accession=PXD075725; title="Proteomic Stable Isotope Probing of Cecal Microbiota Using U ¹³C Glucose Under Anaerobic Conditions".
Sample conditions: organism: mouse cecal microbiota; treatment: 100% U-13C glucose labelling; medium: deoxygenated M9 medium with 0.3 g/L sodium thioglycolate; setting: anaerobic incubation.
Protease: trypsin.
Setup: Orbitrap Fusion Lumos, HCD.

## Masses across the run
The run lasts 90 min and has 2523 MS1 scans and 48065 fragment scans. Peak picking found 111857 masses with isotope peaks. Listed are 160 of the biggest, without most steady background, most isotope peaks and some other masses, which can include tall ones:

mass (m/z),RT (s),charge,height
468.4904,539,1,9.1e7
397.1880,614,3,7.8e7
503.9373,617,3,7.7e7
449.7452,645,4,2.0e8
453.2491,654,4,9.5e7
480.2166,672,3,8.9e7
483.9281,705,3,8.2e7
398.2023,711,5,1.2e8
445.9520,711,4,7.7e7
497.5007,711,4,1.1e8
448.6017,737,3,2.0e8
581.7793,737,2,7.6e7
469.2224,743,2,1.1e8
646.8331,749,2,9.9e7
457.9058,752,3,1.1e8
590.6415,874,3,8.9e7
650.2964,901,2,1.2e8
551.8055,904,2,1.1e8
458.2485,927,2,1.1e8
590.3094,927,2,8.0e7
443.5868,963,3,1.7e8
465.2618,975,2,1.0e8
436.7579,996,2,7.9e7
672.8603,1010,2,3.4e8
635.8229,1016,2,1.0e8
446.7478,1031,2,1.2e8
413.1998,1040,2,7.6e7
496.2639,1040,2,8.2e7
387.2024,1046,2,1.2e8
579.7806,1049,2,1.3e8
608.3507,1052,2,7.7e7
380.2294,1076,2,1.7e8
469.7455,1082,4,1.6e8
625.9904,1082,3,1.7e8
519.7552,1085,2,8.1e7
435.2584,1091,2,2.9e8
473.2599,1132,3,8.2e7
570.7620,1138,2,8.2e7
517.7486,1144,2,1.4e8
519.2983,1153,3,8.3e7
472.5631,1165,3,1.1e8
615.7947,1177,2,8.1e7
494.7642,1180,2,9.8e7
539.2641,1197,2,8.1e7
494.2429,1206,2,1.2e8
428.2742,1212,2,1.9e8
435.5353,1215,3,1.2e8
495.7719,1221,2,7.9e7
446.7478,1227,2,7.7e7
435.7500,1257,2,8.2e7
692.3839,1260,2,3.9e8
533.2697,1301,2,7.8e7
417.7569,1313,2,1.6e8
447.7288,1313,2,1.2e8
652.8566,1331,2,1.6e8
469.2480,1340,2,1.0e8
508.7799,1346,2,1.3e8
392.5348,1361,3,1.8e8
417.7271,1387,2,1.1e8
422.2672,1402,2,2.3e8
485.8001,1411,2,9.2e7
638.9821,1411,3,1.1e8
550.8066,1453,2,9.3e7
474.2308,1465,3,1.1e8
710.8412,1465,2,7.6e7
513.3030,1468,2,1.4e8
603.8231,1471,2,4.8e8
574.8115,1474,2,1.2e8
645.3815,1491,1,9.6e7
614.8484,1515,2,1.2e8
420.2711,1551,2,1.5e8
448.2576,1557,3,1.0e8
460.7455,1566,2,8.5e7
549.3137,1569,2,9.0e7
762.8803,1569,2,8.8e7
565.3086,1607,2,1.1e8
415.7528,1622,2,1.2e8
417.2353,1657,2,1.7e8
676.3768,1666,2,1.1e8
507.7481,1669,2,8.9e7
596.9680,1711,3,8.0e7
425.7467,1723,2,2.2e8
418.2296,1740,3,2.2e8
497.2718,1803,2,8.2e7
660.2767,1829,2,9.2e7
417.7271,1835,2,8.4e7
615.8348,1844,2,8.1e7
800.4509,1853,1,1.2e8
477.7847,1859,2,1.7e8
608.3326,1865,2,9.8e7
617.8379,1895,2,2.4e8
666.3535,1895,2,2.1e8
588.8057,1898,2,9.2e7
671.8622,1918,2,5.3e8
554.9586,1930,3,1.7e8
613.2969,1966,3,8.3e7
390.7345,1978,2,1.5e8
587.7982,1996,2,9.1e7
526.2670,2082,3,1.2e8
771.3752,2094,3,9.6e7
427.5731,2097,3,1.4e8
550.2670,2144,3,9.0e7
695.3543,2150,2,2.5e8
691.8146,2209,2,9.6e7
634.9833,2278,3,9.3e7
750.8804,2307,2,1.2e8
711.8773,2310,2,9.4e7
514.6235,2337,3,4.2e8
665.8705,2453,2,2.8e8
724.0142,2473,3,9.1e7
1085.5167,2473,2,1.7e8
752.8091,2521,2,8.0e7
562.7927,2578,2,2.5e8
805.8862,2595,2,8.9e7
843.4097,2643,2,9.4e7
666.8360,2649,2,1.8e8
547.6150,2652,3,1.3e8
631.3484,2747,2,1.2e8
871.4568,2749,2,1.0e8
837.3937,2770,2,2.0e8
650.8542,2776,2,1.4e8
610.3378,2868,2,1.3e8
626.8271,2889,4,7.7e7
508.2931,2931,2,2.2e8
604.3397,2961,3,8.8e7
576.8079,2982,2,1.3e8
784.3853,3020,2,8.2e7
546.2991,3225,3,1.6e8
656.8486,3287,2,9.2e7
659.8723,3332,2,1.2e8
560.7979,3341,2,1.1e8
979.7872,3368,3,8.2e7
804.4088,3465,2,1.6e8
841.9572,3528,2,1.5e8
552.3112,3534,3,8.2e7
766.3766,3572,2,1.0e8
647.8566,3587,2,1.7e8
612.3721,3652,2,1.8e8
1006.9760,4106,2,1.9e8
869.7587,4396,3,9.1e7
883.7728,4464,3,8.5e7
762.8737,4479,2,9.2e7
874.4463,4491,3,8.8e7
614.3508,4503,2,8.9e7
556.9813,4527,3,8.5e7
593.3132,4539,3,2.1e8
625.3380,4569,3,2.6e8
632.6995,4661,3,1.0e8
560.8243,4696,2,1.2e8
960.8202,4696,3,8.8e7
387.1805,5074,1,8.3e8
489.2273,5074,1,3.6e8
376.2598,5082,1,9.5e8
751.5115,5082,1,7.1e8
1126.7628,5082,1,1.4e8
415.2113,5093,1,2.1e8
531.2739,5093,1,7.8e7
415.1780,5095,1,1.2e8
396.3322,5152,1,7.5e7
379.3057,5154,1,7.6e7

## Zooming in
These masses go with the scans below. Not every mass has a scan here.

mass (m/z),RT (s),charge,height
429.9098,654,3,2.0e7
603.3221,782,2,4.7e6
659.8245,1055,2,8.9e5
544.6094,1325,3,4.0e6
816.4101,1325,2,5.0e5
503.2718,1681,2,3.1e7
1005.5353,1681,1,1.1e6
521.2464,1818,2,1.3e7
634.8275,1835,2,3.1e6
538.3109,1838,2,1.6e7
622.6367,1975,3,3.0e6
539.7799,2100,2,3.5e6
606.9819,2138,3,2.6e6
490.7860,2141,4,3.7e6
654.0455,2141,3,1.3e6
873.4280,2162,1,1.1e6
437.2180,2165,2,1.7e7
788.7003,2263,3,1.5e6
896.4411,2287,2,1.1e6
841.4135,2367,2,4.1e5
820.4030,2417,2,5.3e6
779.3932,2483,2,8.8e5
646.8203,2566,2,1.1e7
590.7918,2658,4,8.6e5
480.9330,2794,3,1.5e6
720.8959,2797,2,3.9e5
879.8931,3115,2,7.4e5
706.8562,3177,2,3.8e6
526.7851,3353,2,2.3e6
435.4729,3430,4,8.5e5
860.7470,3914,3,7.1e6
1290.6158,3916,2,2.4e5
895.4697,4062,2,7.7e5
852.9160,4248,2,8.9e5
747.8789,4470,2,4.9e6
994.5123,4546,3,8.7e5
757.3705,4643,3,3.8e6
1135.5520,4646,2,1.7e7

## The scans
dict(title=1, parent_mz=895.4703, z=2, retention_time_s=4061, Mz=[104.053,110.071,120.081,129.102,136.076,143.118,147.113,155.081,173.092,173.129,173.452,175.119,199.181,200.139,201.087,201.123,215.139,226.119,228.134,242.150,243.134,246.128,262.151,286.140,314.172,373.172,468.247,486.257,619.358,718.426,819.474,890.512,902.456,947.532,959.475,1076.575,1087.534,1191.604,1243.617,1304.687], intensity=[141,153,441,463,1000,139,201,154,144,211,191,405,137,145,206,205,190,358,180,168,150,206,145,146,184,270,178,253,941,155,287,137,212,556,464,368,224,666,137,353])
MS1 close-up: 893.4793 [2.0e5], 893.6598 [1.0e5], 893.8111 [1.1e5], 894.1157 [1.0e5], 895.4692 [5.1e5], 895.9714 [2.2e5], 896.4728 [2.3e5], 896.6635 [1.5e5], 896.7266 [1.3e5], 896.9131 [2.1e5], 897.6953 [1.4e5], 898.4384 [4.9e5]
Top hit: ATAELLDEGATVPFISR (prob. 0.99)
Annotated peaks:
ion	m/z
y5	619.36
y11	1191.60
y9	947.53
F immonium	120.08
y1	175.12
y10	1076.58
b3-H2O	226.12
y12	1304.69
y7	819.47
b4	373.17
b5	486.26
int(TV-CO)	173.13
int(AE)	201.09
int(TV)	201.12
int(EL-CO)	215.14
int(AEL)	314.17
b5-H2O	468.25
y6	718.43
b2-H2O	155.08
int(EL)	243.13
y2	262.15
b2	173.09
y8	890.51

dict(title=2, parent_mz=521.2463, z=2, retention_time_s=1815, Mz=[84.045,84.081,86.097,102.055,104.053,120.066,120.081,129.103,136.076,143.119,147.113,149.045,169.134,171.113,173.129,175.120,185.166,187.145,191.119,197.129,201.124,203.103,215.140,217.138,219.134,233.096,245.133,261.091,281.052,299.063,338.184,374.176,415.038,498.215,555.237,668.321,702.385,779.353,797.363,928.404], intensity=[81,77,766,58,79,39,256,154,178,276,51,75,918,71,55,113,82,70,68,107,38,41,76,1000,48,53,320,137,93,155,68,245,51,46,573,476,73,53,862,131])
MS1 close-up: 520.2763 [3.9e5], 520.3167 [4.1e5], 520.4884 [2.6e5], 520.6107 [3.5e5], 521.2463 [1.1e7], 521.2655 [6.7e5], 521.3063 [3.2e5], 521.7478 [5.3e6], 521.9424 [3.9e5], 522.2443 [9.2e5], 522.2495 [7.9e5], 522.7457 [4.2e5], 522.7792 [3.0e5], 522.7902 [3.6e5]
Top hit: LMEIGC(+57.02)YR (prob. 0.99)
Annotated peaks:
ion	m/z
a2	217.14
y6	797.36
L/I immonium	86.10
y4	555.24
y5	668.32
b2	245.13
int(IG-CO)	143.12
b3	374.18
Y immonium	136.08
int(ME)	261.09
y7	928.40
y1	175.12
E-H2O immonium	84.05
M immonium	104.05
int(IG)	171.11
y2	338.18
E immonium	102.06
y6-H2O	779.35
int(ME-CO)	233.10
y3	498.22

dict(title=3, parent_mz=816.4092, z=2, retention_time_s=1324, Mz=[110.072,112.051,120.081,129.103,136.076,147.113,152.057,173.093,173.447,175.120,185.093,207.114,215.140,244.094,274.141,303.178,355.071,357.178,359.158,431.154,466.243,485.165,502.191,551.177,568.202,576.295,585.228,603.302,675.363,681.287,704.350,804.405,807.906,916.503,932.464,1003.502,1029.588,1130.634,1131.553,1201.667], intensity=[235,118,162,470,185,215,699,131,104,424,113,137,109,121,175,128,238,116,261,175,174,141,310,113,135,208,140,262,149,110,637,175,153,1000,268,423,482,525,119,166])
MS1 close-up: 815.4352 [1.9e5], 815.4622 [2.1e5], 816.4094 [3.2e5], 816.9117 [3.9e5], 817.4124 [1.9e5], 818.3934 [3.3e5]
Top hit: SDNNATIVITHYQR (prob. 0.99)
Annotated peaks:
ion	m/z
y7	916.50
y5	704.35
y9	1130.63
y8	1029.59
y1	175.12
b5	502.19
y4	603.30
H immonium	110.07
Y immonium	136.08
b4	431.15
y3	466.24
y10	1201.67
precursor-NH3^2	807.91
b5-NH3	485.17
b6-H2O	585.23
int(AT)	173.09
y2	303.18
int(TI)	215.14

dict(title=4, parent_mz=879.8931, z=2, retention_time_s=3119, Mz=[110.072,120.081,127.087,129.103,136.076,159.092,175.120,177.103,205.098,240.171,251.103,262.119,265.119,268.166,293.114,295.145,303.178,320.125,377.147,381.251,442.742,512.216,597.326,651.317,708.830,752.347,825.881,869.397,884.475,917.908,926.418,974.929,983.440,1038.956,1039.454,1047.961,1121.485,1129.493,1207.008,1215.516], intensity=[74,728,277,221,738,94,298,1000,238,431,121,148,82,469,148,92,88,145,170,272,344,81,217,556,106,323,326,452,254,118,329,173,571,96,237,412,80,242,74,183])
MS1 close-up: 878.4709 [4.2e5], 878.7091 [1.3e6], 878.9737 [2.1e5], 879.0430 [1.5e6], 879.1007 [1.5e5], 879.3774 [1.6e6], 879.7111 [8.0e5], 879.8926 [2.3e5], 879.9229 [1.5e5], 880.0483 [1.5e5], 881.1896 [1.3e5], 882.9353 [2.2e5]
Top hit: no reliable match

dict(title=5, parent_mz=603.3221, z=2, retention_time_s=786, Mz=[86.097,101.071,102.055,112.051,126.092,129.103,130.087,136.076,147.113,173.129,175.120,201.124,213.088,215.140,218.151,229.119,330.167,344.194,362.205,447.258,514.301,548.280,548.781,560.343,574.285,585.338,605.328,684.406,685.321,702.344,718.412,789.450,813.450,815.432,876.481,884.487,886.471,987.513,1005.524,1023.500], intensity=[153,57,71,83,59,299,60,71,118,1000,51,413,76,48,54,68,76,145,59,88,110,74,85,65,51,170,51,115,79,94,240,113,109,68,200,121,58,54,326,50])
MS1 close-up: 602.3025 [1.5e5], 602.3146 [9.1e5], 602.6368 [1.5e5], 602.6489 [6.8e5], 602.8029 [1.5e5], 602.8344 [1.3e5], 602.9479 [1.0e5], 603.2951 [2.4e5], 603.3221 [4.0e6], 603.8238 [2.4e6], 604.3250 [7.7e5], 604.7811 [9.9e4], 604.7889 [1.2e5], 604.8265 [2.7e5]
Top hit: TVESAGTLTQAK (prob. 0.99)
Annotated peaks:
ion	m/z
a2	173.13
b2	201.12
y10	1005.52
y1-H2O	129.10
y7	718.41
y9	876.48
L/I immonium	86.10
y1	147.11
y8	789.45
y4	447.26
b3	330.17
E immonium	102.06
int(VE)	229.12
y5	560.34
y1-NH3	130.09
Q immonium	101.07
y10-H2O	987.51
y2	218.15
int(TL)	215.14

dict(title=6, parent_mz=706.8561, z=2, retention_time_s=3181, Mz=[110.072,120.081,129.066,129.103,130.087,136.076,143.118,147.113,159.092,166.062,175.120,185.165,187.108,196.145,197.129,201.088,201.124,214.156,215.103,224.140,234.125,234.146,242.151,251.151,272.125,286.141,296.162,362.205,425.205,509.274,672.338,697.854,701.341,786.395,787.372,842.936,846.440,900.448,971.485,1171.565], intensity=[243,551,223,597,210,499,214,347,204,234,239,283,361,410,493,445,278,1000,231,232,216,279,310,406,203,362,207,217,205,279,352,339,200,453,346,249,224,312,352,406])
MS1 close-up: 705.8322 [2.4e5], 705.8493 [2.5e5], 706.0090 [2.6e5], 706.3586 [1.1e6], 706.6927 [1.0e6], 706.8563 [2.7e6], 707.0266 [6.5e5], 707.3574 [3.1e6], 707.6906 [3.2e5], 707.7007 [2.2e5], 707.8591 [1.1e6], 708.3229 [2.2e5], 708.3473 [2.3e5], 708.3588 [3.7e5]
Top hit: QIAEALDYFQSK (prob. 0.99)
Annotated peaks:
ion	m/z
a2	214.16
y1-H2O	129.10
F immonium	120.08
Y immonium	136.08
int(AE)	201.09
y10	1171.57
y5	672.34
y8	971.49
y1	147.11
y6	787.37
precursor-H2O^2	697.85
y7	900.45
b2	242.15
y2	234.15
y4	509.27
b2-H2O	224.14
y3	362.21
y1-NH3	130.09
b3-NH3	296.16
b4-NH3	425.21
int(AEA)	272.13

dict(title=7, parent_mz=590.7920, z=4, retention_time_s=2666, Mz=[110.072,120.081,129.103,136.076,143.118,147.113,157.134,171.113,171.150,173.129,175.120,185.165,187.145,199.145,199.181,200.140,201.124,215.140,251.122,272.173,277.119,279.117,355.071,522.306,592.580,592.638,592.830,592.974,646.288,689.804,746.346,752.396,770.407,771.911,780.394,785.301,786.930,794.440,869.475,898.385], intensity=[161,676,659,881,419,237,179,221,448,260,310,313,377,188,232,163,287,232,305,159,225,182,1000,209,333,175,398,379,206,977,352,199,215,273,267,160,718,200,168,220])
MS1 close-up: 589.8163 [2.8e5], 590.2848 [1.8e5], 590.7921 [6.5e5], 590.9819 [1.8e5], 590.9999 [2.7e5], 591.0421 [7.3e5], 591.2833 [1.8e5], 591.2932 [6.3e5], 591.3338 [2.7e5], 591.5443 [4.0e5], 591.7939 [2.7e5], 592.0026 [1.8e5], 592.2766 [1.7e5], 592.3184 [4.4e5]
Top hit: EGLKEVNVLSC(+57.02)DGAHYLYHR (prob. 0.90)
Annotated peaks:
ion	m/z
y11^2	689.80
Y immonium	136.08
y12^2	746.35
y1	175.12
b7	770.41
y10^2	646.29
b7-H2O	752.40
b8	869.48
H immonium	110.07

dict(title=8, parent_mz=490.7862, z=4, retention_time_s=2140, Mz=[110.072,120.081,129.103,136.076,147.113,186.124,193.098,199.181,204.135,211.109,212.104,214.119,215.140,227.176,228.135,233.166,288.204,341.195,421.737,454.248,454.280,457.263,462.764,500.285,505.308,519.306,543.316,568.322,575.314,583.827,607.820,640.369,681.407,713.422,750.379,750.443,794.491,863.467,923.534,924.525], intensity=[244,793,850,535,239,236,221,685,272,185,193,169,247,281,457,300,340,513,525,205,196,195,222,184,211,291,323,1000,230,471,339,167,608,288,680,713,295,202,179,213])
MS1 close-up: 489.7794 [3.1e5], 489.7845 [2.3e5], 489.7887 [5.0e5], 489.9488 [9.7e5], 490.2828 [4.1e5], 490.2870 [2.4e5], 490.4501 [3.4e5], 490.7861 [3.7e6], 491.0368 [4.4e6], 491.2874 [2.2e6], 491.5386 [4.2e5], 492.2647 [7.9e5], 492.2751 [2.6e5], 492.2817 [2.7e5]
Top hit: KLLKDDPNIEIINIHGK (prob. 0.99)
Annotated peaks:
ion	m/z
y5	568.32
y1-H2O	129.10
y6	681.41
y3	341.20
b10^2	583.83
y7	794.49
b9^2	519.31
b6	713.42
y2	204.14
H immonium	110.07
y1	147.11
y2-H2O	186.12
b10-NH3^2	575.31
b8^2	462.76
b8	924.53
b8-NH3^2	454.25
y4	454.28
y8	923.53
b11^2	640.37

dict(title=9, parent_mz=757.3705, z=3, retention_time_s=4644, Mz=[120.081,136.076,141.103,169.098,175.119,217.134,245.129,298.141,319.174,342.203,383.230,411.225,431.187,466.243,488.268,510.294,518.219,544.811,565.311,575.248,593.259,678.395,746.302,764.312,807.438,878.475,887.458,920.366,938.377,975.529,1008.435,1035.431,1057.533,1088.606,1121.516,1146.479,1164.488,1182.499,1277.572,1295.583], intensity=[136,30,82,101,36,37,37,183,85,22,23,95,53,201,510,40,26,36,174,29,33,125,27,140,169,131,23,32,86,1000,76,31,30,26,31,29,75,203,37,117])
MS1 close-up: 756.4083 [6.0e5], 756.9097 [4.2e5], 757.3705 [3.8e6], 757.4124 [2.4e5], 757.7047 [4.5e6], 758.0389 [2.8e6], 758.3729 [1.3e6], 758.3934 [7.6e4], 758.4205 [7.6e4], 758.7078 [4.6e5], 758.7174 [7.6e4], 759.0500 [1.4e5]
Top hit: SSPYGTTEDPFIPAELVFGSR (prob. 0.99)
Annotated peaks:
ion	m/z
y9	975.53
y9^2	488.27
b11	1182.50
y4	466.24
int(PAE)	298.14
y5	565.31
y7	807.44
F immonium	120.08
y8	878.48
y6	678.40
b12	1295.58
int(PA)	169.10
int(IPAE)	411.23
b9	938.38
y3	319.17
int(PA-CO)	141.10
b11-H2O	1164.49
int(PAELV)	510.29
int(PF-CO)	217.13
b12-H2O	1277.57
int(PF)	245.13
y10^2	544.81
y1	175.12
b6	593.26
b9-H2O	920.37
b10	1035.43
Y immonium	136.08
b6-H2O	575.25
y10	1088.61
int(ELV)	342.20

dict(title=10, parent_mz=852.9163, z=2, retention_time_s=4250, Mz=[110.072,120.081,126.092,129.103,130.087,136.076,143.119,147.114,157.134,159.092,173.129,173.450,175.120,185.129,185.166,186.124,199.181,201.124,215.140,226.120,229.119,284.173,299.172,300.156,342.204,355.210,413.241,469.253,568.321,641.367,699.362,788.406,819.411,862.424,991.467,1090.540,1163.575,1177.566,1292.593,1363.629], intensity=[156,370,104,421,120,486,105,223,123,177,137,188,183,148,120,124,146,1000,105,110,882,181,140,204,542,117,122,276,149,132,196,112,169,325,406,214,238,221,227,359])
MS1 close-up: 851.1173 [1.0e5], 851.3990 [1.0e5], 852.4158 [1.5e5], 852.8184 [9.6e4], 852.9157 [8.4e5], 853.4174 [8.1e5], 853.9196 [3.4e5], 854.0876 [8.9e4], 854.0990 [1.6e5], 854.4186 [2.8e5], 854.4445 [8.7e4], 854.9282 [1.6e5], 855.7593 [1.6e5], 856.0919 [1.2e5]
Top hit: DLIADSVEYMVNAHK (prob. 0.75) / DIIADSVEYMVNAHK (prob. 0.25)
Annotated peaks (best match):
ion	m/z
a2	201.12
b2	229.12
b3	342.20
Y immonium	136.08
y1-H2O	129.10
y8	991.47
y12	1363.63
y7	862.42
y4	469.25
y11	1292.59
y1	147.11
y10	1177.57
y9	1090.54
int(IAD)	300.16
y6	699.36
y2	284.17
H immonium	110.07
y5	568.32
int(IA)	185.13
int(IA-CO)	157.13
b4	413.24
y1-NH3	130.09
y3	355.21

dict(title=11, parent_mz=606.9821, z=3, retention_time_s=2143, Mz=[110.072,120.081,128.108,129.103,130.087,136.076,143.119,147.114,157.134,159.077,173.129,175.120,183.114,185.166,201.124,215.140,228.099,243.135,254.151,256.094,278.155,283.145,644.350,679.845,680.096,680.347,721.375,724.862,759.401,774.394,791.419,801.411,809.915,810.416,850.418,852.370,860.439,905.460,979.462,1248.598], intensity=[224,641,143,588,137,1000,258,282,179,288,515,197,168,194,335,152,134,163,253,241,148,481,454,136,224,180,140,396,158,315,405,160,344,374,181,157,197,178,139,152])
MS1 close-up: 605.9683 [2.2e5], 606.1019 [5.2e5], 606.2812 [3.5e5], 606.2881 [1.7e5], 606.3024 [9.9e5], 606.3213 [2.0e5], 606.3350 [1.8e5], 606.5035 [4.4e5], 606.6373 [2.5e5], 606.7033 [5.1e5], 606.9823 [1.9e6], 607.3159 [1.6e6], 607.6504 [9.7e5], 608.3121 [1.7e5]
Top hit: GTLHWVSAAHAVDAEVR (prob. 0.45)
Annotated peaks:
ion	m/z
y14^2	774.39
b2	159.08
b3-H2O	254.15
H immonium	110.07
y1	175.12
b9-H2O	905.46
y7	759.40

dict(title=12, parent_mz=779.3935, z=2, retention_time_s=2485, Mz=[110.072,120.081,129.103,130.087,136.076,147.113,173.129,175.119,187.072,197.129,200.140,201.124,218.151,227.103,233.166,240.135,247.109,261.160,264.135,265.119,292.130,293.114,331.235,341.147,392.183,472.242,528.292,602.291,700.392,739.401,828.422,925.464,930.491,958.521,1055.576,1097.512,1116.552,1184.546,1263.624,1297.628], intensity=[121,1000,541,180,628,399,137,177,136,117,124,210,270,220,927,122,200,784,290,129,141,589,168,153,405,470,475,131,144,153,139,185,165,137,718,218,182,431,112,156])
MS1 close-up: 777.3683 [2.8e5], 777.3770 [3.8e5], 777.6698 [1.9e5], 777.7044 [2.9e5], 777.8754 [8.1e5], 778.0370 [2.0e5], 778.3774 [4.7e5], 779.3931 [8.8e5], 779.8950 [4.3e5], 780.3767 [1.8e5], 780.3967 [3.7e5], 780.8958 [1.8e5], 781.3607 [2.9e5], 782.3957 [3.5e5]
Top hit: IFISGDGESGTYLAK (prob. 0.99)
Annotated peaks:
ion	m/z
F immonium	120.08
a2	233.17
b2	261.16
Y immonium	136.08
y1-H2O	129.10
y12	1184.55
y1	147.11
y2	218.15
y11	1097.51
y2-NH3	201.12
int(TY-H2O)	247.11
y9	925.46
y1-NH3	130.09
y3	331.24
y13	1297.63
y7	739.40
int(GE)	187.07
int(TY)	265.12
y2-H2O	200.14

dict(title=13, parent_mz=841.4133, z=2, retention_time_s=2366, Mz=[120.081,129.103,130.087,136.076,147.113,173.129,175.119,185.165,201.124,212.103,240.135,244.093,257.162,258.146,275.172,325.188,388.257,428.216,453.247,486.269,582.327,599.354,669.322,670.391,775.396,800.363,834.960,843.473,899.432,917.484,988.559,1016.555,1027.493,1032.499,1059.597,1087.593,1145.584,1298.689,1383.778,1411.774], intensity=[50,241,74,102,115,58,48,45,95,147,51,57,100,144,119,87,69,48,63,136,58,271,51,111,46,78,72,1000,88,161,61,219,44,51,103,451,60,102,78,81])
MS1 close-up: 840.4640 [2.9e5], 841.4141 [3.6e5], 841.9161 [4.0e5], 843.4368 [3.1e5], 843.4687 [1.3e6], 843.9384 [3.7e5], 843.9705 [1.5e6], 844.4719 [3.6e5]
Top hit: VGGELNNVVMTGYSNK (prob. 0.90)
Annotated peaks:
ion	m/z
a2	129.10
y1	147.11
Y immonium	136.08
y8	899.43
y7	800.36
y1-NH3	130.09
y6	669.32

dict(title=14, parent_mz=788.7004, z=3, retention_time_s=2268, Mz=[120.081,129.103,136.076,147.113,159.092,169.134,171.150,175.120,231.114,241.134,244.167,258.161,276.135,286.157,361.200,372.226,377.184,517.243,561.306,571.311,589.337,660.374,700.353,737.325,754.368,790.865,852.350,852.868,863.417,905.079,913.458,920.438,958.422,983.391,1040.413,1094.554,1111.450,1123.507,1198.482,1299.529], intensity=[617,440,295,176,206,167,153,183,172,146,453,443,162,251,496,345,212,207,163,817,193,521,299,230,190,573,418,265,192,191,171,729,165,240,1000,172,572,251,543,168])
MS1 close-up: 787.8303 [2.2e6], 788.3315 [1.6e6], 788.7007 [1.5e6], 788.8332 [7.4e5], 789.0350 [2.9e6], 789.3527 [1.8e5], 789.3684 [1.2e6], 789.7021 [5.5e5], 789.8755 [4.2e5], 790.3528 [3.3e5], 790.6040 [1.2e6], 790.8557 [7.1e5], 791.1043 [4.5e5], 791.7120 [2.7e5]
Top hit: VKDFVAPVDDDDQGYEPETPK (prob. 0.90)
Annotated peaks:
ion	m/z
y5	571.31
y8	920.44
F immonium	120.08
b6	660.37
y2	244.17
y1-H2O	129.10
y6	700.35
Y immonium	136.08
y15^2	852.87
y5^2	286.16
b5	589.34
y7	863.42
y1	147.11

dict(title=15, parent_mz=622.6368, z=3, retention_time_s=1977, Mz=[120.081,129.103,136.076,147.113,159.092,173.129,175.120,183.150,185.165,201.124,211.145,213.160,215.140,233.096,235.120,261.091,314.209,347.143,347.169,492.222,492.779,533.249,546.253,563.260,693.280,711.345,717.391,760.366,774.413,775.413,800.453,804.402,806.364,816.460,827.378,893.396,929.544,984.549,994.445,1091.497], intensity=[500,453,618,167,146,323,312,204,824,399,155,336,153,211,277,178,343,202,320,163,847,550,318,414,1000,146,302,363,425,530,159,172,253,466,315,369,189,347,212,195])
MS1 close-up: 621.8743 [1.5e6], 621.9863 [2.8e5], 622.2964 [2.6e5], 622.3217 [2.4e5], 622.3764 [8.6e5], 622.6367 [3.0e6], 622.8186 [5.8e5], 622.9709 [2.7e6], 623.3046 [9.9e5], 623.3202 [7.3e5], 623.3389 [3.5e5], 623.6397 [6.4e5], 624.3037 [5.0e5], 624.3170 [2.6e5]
Top hit: LVPHQEAPTSIC(+57.02)WGDR (prob. 0.99)
Annotated peaks:
ion	m/z
y5	693.28
a2	185.17
y4	533.25
b7	775.41
int(PHQEA)	563.26
int(SI)	201.12
y7	893.40
b2	213.16
int(SI-CO)	173.13
y3	347.17
y9^2	546.25
y14^2	827.38
y1	175.12
int(PH)	235.12
y6	806.36
y8	994.45
y5^2	347.14
y9	1091.50
int(PHQE)	492.22
W immonium	159.09

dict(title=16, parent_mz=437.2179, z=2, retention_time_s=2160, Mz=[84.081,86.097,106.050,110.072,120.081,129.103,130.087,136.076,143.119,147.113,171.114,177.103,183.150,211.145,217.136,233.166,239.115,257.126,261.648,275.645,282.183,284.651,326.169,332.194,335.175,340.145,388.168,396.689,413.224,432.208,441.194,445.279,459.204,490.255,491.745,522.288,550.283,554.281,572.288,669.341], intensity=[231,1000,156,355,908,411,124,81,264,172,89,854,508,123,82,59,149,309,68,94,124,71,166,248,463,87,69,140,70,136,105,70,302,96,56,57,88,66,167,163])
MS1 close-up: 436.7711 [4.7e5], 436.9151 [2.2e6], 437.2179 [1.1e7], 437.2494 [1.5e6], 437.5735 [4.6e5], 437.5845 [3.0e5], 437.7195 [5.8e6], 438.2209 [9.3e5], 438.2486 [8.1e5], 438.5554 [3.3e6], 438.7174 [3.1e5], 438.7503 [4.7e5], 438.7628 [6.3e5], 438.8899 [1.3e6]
Top hit: GFPIAMHT (prob. 0.99)
Annotated peaks:
ion	m/z
L/I immonium	86.10
F immonium	120.08
a2	177.10
int(PI-CO)	183.15
y6^2	335.18
H immonium	110.07
y2	257.13
y4	459.20
y5	572.29
y6-H2O^2	326.17
y6	669.34
y2-H2O	239.12
int(PIA)	282.18
int(PI)	211.15
y4-H2O	441.19
int(PIAMH)	550.28
int(AMH)	340.15
int(PIAM)	413.22
y3	388.17
y5-H2O	554.28

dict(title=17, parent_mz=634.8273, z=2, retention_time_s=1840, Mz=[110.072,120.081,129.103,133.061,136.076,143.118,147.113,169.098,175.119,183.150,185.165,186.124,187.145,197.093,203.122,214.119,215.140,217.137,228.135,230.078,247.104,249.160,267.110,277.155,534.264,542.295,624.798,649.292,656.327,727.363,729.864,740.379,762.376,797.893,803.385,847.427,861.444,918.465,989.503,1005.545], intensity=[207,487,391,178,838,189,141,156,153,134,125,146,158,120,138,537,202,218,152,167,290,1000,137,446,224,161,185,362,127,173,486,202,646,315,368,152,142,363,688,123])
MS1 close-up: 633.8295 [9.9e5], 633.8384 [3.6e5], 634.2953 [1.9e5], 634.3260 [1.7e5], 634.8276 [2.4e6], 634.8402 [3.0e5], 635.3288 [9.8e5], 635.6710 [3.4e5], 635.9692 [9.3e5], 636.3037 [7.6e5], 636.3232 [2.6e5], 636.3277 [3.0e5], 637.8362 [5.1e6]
Top hit: EIAAAAEAPVVNN (prob. 0.85)
Annotated peaks:
ion	m/z
y2	247.10
a2	215.14
y1	133.06
b8	727.36
y2-NH3	230.08
y5	542.30
b7	656.33
Probably mixed in: YLAGVLDSNASR [z=2] - y1 175.12, b2 277.16, y5 534.26, y6 649.29, y7 762.38, y8 861.44, y9 918.47, y10 989.50

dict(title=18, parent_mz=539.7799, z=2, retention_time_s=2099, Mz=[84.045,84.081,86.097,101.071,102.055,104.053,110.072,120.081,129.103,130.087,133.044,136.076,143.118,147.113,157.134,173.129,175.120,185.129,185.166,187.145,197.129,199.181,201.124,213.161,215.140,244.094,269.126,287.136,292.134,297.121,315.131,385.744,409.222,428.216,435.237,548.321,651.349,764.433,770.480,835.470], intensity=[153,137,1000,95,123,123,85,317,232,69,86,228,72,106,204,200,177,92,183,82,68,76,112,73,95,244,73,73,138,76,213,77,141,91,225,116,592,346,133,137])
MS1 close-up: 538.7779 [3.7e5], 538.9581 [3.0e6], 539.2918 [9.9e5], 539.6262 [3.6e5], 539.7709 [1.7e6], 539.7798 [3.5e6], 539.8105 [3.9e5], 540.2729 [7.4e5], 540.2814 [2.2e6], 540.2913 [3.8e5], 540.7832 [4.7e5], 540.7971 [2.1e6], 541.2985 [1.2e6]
Top hit: GDAALLEYAR (prob. 0.99)
Annotated peaks:
ion	m/z
L/I immonium	86.10
y5	651.35
y6	764.43
b3	244.09
Y immonium	136.08
b4	315.13
int(AL-CO)	157.13
y1	175.12
E-H2O immonium	84.05
y3	409.22
y7	835.47
E immonium	102.06
int(AL)	185.13
b5	428.22
b4-H2O	297.12
a4	287.14

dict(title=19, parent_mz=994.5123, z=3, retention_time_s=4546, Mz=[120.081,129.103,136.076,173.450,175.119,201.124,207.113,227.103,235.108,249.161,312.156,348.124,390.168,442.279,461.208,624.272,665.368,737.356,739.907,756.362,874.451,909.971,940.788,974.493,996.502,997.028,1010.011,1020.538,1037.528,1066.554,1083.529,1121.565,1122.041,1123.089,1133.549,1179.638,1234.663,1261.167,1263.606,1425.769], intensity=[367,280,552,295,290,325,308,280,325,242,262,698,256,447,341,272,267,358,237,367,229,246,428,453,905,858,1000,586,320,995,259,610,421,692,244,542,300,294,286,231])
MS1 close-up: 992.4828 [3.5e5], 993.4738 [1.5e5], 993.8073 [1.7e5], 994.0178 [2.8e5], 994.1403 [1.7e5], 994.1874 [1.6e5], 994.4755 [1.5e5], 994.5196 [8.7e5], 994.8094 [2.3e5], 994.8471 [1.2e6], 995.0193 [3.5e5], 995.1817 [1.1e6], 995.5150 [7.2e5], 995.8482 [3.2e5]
Top hit: LSEMYLIIAEASASTDANKANTALNTLR (prob. 0.90)
Annotated peaks:
ion	m/z
y20^2	1010.01
y21^2	1066.55
int(SEM)	348.12
y22^2	1123.09
Y immonium	136.08
y23^2	1179.64
y19^2	974.49
b6	737.36
b4	461.21
b2	201.12
y24^2	1261.17
y1	175.12
b5	624.27
b3-H2O	312.16
y18^2	909.97
y17^2	874.45

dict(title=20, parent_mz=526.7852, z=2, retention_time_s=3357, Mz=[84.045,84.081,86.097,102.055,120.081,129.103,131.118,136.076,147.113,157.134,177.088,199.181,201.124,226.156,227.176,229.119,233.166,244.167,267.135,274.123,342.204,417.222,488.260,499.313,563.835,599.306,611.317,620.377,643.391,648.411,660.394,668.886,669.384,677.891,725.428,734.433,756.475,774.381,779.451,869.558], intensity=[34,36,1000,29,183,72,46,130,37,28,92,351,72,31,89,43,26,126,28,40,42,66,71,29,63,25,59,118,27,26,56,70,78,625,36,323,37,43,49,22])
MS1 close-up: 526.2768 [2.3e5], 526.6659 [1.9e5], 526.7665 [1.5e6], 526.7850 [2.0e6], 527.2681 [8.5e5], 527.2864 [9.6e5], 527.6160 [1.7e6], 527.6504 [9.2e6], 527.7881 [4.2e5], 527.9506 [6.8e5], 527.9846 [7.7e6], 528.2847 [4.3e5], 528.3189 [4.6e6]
Top hit: LC(+57.02)MFLLQK (prob. 0.90)
Annotated peaks:
ion	m/z
L/I immonium	86.10
F immonium	120.08
y1-H2O	129.10
y6	779.45
b2	274.12
y1	147.11
K-NH3 immonium	84.08
Q-NH3 immonium	84.05
y5	648.41
Probably mixed in: ILDLEQLLDRKPK [z=3] - b2 227.18, y2 244.17, b3 342.20, y5 643.39, y6 756.48, y7 869.56

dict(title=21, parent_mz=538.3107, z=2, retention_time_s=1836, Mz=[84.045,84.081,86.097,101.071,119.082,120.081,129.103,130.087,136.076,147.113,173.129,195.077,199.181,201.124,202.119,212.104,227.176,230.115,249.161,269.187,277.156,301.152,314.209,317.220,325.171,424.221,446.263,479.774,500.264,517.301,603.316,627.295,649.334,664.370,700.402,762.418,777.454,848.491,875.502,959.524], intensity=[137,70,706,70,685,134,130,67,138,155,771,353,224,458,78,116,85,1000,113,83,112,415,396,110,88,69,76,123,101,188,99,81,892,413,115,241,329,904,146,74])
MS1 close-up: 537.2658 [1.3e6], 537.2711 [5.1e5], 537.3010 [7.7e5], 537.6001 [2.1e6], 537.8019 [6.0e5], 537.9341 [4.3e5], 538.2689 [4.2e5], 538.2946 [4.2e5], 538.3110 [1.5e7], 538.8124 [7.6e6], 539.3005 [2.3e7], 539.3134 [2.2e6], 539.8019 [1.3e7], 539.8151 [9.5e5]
Top hit: SLIIPQNYK (prob. 0.85)
Annotated peaks:
ion	m/z
y5	649.33
a2	173.13
L/I immonium	86.10
b2	201.12
b3	314.21
y6	762.42
y1	147.11
y7	875.50
Y immonium	136.08
Q-NH3 immonium	84.05
y1-H2O	129.10
y5^2	325.17
K-NH3 immonium	84.08
Q immonium	101.07
y3	424.22
y1-NH3	130.09

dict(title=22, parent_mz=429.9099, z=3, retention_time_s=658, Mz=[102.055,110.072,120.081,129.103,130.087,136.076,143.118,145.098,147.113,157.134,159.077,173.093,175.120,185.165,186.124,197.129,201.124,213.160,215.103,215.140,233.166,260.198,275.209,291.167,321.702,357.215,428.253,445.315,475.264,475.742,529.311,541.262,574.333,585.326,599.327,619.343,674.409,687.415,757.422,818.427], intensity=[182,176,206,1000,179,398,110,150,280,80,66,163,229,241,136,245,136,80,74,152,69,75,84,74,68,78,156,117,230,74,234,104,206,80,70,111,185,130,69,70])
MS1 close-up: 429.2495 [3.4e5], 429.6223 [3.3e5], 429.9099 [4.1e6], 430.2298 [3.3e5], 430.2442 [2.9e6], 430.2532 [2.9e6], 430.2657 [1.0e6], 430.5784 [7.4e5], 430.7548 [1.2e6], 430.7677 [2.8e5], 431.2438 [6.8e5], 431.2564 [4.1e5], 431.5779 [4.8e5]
Top hit: KEVIDEEGLKK (prob. 0.90)
Annotated peaks:
ion	m/z
y1-H2O	129.10
y1	147.11
E immonium	102.06
y1-NH3	130.09
y4	445.32
y2	275.21
b5	585.33
b3	357.22
y7	818.43

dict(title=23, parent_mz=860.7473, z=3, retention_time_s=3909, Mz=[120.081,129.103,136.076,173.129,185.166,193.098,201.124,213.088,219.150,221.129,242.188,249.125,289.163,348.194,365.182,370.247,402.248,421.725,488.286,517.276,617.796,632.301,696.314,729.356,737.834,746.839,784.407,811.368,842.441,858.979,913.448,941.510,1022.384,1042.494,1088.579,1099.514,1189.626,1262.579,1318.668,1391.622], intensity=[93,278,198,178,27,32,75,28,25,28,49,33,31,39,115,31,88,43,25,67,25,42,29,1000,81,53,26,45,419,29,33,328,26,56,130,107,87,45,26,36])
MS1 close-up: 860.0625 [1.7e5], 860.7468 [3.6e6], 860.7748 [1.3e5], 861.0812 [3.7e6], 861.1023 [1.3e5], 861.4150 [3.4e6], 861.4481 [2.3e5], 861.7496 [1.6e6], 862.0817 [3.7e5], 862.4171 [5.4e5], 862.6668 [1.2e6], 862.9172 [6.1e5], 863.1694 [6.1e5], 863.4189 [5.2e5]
Top hit: GALKPMADEEGYETFVIPDDIGGR (prob. 0.99)
Annotated peaks:
ion	m/z
y7	729.36
y8	842.44
y9	941.51
Y immonium	136.08
y10	1088.58
y7^2	365.18
b11	1099.51
F immonium	120.08
y4	402.25
y11	1189.63
b14-H2O^2	737.83
y5	517.28
b10	1042.49
b14^2	746.84
int(LK)	242.19
b15-H2O^2	811.37
b12	1262.58
y8^2	421.73
y6	632.30
int(TFV)	348.19
b13	1391.62
int(TF)	249.13
b9	913.45
y3	289.16
b4	370.25
b13^2	696.31
int(TF-CO)	221.13
int(PD)	213.09
b8	784.41
y12	1318.67

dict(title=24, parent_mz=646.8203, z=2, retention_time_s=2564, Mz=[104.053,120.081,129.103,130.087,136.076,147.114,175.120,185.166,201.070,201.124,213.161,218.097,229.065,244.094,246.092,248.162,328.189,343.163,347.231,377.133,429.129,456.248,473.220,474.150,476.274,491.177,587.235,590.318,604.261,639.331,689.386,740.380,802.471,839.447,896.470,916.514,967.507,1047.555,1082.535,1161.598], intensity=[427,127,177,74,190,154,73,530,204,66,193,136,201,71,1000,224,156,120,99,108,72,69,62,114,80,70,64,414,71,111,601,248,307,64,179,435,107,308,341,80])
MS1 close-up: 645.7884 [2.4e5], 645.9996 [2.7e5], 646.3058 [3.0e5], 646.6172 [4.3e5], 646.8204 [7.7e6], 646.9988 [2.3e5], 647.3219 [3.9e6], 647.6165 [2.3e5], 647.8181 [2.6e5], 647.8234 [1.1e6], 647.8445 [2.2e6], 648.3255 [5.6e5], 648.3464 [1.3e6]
Top hit: MNMNLVNEVTK (prob. 0.99)
Annotated peaks:
ion	m/z
b2	246.09
y6	689.39
int(LV-CO)	185.17
y8	916.51
M immonium	104.05
y5	590.32
y9	1047.56
y7	802.47
y2	248.16
b2-NH3	229.07
int(LV)	213.16
y1-H2O	129.10
y1	147.11
a2	218.10
int(VNE)	343.16
b4-NH3	474.15
b3	377.13
y3	347.23
y10	1161.60
y4	476.27
y1-NH3	130.09
int(NE)	244.09
b5	604.26
b4	491.18
int(LVNE)	456.25
int(VT)	201.12
b5-NH3	587.24
int(NMNL)	473.22

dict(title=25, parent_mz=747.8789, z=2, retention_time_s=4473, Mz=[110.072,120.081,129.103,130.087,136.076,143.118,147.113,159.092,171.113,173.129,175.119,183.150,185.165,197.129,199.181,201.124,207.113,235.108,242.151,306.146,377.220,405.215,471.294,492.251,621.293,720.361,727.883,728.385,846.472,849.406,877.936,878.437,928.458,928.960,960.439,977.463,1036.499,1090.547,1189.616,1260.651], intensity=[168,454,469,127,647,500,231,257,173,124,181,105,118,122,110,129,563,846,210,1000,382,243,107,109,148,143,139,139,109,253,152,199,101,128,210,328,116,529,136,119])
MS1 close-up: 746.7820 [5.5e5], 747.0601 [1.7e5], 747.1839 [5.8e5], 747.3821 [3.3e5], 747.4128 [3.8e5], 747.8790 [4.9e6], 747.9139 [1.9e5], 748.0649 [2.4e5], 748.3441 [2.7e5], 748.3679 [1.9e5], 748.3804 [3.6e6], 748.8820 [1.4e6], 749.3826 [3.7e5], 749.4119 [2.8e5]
Top hit: YAAVIQEVEDMVK (prob. 0.99)
Annotated peaks:
ion	m/z
b3	306.15
b2	235.11
Y immonium	136.08
a2	207.11
y9	1090.55
int(AV-CO)	143.12
y1-H2O	129.10
y3	377.22
y8	977.46
y7	849.41
b4	405.22
y1	147.11
y8-NH3	960.44
int(IQ)	242.15
int(AV)	171.11
y5	621.29
y6	720.36
y10	1189.62
y1-NH3	130.09
y11	1260.65
y4	492.25

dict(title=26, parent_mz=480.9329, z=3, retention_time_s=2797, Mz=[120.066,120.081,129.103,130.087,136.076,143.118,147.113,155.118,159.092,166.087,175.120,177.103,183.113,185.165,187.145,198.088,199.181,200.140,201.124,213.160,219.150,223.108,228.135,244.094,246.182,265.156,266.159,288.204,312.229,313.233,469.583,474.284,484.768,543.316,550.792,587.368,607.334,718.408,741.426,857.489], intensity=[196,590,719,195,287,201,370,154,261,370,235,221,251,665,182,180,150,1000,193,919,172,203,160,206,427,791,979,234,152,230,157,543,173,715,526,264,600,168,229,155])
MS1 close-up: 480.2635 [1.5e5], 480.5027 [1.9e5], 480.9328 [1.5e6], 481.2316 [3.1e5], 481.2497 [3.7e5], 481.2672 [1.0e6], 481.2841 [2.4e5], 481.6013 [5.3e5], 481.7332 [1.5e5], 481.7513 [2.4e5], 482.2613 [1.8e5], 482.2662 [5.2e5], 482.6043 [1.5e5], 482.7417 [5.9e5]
Top hit: NLLDQWKPAEVK (prob. 0.99)
Annotated peaks:
ion	m/z
a2	200.14
y1-H2O	129.10
y5	543.32
y10^2	607.33
y9^2	550.79
y2	246.18
y1	147.11
W immonium	159.09
y1-NH3	130.09
y8-NH3^2	484.77
b2	228.14
y7	857.49

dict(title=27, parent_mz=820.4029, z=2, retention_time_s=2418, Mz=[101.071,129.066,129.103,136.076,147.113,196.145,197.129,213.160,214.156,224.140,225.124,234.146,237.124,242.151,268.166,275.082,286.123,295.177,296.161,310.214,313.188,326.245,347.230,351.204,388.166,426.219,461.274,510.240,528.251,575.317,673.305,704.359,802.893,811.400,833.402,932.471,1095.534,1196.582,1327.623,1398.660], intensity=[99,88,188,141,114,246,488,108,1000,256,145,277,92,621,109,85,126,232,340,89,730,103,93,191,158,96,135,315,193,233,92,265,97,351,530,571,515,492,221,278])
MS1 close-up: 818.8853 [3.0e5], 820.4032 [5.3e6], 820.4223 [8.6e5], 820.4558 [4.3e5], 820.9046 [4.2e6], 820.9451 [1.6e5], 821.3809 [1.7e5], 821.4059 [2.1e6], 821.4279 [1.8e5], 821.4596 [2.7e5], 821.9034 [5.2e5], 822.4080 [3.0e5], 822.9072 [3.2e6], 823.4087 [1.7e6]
Top hit: QLAMTYVEENNLSK (prob. 0.99)
Annotated peaks:
ion	m/z
a2	214.16
b3	313.19
b2	242.15
y8	932.47
y7	833.40
y9	1095.53
y10	1196.58
precursor-H2O^2	811.40
b3-NH3	296.16
y12	1398.66
y2	234.15
y6	704.36
b2-H2O	224.14
y5	575.32
b3-H2O	295.18
y11	1327.62
b5-NH3	528.25
y1-H2O	129.10
b2-NH3	225.12
Y immonium	136.08
y4	461.27
y1	147.11
a1	101.07
b4-H2O	426.22
y3	347.23

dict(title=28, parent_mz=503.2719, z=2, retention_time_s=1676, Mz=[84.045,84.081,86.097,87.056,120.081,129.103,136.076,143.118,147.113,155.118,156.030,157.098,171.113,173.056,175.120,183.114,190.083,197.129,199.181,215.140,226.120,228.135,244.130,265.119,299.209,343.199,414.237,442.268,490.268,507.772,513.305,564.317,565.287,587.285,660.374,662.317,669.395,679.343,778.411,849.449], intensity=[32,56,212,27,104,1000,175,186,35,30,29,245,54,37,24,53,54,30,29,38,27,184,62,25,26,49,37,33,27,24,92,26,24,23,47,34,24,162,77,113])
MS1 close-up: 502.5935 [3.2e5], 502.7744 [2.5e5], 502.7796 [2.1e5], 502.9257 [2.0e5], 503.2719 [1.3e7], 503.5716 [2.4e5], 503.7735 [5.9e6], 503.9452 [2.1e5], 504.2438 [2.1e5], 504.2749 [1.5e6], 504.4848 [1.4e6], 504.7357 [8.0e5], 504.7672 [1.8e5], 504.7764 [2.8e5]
Top hit: GVAVDKVFNG (prob. 0.99)
Annotated peaks:
ion	m/z
a2	129.10
b2	157.10
int(VA-CO)	143.12
b3	228.14
y6	679.34
y8	849.45
F immonium	120.08
y7	778.41
int(DK)	244.13
K-NH3 immonium	84.08
y2	190.08
int(VA)	171.11
int(VDK)	343.20
int(AVDK)	414.24
y2-NH3	173.06
y6-NH3	662.32
int(VDKV)	442.27
int(DKVF)	490.27
N immonium	87.06
y5	564.32
b7	669.40

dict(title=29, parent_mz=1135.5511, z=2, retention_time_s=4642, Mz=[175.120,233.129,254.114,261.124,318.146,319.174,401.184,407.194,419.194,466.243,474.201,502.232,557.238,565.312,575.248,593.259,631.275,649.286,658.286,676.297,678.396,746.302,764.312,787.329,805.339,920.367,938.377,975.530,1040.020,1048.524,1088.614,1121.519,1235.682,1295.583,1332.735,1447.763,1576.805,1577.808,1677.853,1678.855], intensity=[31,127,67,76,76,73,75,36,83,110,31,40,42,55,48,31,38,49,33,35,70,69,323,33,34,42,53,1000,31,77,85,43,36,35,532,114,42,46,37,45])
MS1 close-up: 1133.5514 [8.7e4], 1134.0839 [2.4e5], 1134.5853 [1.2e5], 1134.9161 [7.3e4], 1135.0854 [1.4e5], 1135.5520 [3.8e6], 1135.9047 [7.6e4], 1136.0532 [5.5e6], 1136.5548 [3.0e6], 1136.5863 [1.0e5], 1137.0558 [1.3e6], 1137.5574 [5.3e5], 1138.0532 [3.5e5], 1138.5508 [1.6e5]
The same neutral mass as scan 9, at another charge and at about the same time. Shared peaks include scan 9's b12, y1, y3, y4, y5, y6, y9 and y10.
Top hit: SSPYGTTEDPFIPAELVFGSR (prob. 0.99)
Annotated peaks:
ion	m/z
y9	975.53
y12	1332.74
int(PY-CO)	233.13
y13	1447.76
y4	466.24
y10	1088.61
int(PYGT)	419.19
y19^2	1048.52
int(PY)	261.12
int(PYG)	318.15
y3	319.17
y6	678.40
b3-H2O	254.11
y5	565.31
b9	938.38
int(PYGTTE)	649.29
b6-H2O	575.25
y14 13C	1577.81
y15 13C	1678.86
y14	1576.81
b9-H2O	920.37
y15	1677.85
y11	1235.68
b12	1295.58
b7-H2O	676.30
b8-H2O	805.34
b6	593.26
y1	175.12
y19-NH3^2	1040.02
b5-H2O	474.20

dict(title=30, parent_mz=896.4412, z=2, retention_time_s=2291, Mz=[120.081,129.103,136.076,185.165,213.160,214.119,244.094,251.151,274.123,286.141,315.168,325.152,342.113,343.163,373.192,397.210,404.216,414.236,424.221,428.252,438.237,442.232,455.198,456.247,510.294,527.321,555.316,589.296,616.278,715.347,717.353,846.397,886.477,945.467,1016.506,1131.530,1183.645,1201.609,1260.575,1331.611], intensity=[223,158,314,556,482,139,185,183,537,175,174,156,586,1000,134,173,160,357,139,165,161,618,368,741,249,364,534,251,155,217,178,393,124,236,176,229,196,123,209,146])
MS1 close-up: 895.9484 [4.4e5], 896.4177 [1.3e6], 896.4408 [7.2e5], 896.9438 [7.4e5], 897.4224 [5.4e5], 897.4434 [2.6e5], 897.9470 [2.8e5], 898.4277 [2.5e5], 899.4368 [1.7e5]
Top hit: unknown

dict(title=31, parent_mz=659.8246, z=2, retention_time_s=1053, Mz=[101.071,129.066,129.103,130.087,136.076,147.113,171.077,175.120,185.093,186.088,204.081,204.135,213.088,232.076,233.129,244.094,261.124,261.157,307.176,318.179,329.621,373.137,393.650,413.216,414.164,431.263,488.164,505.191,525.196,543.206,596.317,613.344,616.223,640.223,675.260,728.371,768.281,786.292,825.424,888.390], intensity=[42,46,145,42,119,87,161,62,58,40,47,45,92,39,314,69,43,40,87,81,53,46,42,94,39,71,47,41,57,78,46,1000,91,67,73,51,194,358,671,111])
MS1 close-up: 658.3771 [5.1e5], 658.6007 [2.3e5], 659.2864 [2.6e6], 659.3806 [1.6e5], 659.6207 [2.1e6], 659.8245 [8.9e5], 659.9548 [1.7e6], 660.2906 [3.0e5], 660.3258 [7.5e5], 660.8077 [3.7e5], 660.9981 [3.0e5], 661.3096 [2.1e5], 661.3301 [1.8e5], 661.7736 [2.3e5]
Top hit: GRIEGMEDIGGGK (prob. 0.90)
Annotated peaks:
ion	m/z
y1-H2O	129.10
b8	888.39
y1	147.11
y4	318.18
y5	431.26
y2	204.14
y1-NH3	130.09
y3	261.16

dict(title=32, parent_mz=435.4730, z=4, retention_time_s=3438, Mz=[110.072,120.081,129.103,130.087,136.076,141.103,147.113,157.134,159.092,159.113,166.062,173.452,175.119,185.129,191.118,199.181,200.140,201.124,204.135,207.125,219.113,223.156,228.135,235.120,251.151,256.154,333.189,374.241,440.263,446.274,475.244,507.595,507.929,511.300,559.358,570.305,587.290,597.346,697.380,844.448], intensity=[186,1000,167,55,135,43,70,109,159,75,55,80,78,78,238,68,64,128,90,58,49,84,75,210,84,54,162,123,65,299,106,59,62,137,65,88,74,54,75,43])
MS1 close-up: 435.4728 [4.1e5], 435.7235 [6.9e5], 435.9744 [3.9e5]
Top hit: FAPHIAEEFWHGLGK (prob. 0.99)
Annotated peaks:
ion	m/z
F immonium	120.08
a2	191.12
int(PH)	235.12
H immonium	110.07
y1-H2O	129.10
W immonium	159.09
y5	511.30
y4	374.24
int(IA-CO)	157.13
y12^3	475.24
y2	204.14
int(HI)	251.15
int(HI-CO)	223.16
int(IA)	185.13
y3^2	159.11
y6	697.38
int(GLG)	228.14
y10^2	587.29
y1	147.11
y13^3 13C	507.93
y13^3	507.60
int(PH-CO)	207.13
y1-NH3	130.09
y5^2	256.15
b2	219.11
y7	844.45

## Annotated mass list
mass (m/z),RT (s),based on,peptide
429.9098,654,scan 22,KEVIDEEGLKK
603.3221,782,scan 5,TVESAGTLTQAK
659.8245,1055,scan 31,GRIEGMEDIGGGK
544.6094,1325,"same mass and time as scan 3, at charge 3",SDNNATIVITHYQR
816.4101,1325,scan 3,SDNNATIVITHYQR
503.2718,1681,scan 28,GVAVDKVFNG
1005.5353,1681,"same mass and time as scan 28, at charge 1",GVAVDKVFNG
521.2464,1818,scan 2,LMEIGC(+57.02)YR
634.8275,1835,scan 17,EIAAAAEAPVVNN
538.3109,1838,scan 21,SLIIPQNYK
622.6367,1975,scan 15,LVPHQEAPTSIC(+57.02)WGDR
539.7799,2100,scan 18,GDAALLEYAR
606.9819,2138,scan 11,GTLHWVSAAHAVDAEVR (only a guess)
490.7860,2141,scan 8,KLLKDDPNIEIINIHGK
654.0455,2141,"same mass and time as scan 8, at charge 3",KLLKDDPNIEIINIHGK
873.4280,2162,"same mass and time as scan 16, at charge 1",GFPIAMHT
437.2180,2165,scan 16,GFPIAMHT
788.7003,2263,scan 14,VKDFVAPVDDDDQGYEPETPK
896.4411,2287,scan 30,not assigned
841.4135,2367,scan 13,VGGELNNVVMTGYSNK
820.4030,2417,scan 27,QLAMTYVEENNLSK
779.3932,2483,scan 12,IFISGDGESGTYLAK
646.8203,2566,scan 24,MNMNLVNEVTK
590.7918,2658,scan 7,EGLKEVNVLSC(+57.02)DGAHYLYHR
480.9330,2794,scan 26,NLLDQWKPAEVK
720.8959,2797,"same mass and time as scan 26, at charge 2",NLLDQWKPAEVK
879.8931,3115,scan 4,not assigned
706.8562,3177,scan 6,QIAEALDYFQSK
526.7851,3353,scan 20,LC(+57.02)MFLLQK
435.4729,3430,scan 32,FAPHIAEEFWHGLGK
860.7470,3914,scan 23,GALKPMADEEGYETFVIPDDIGGR
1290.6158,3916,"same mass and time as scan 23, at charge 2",GALKPMADEEGYETFVIPDDIGGR
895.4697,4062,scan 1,ATAELLDEGATVPFISR
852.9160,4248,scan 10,DLIADSVEYMVNAHK (I or L uncertain)
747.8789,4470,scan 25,YAAVIQEVEDMVK
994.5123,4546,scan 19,LSEMYLIIAEASASTDANKANTALNTLR
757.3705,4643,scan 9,SSPYGTTEDPFIPAELVFGSR
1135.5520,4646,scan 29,SSPYGTTEDPFIPAELVFGSR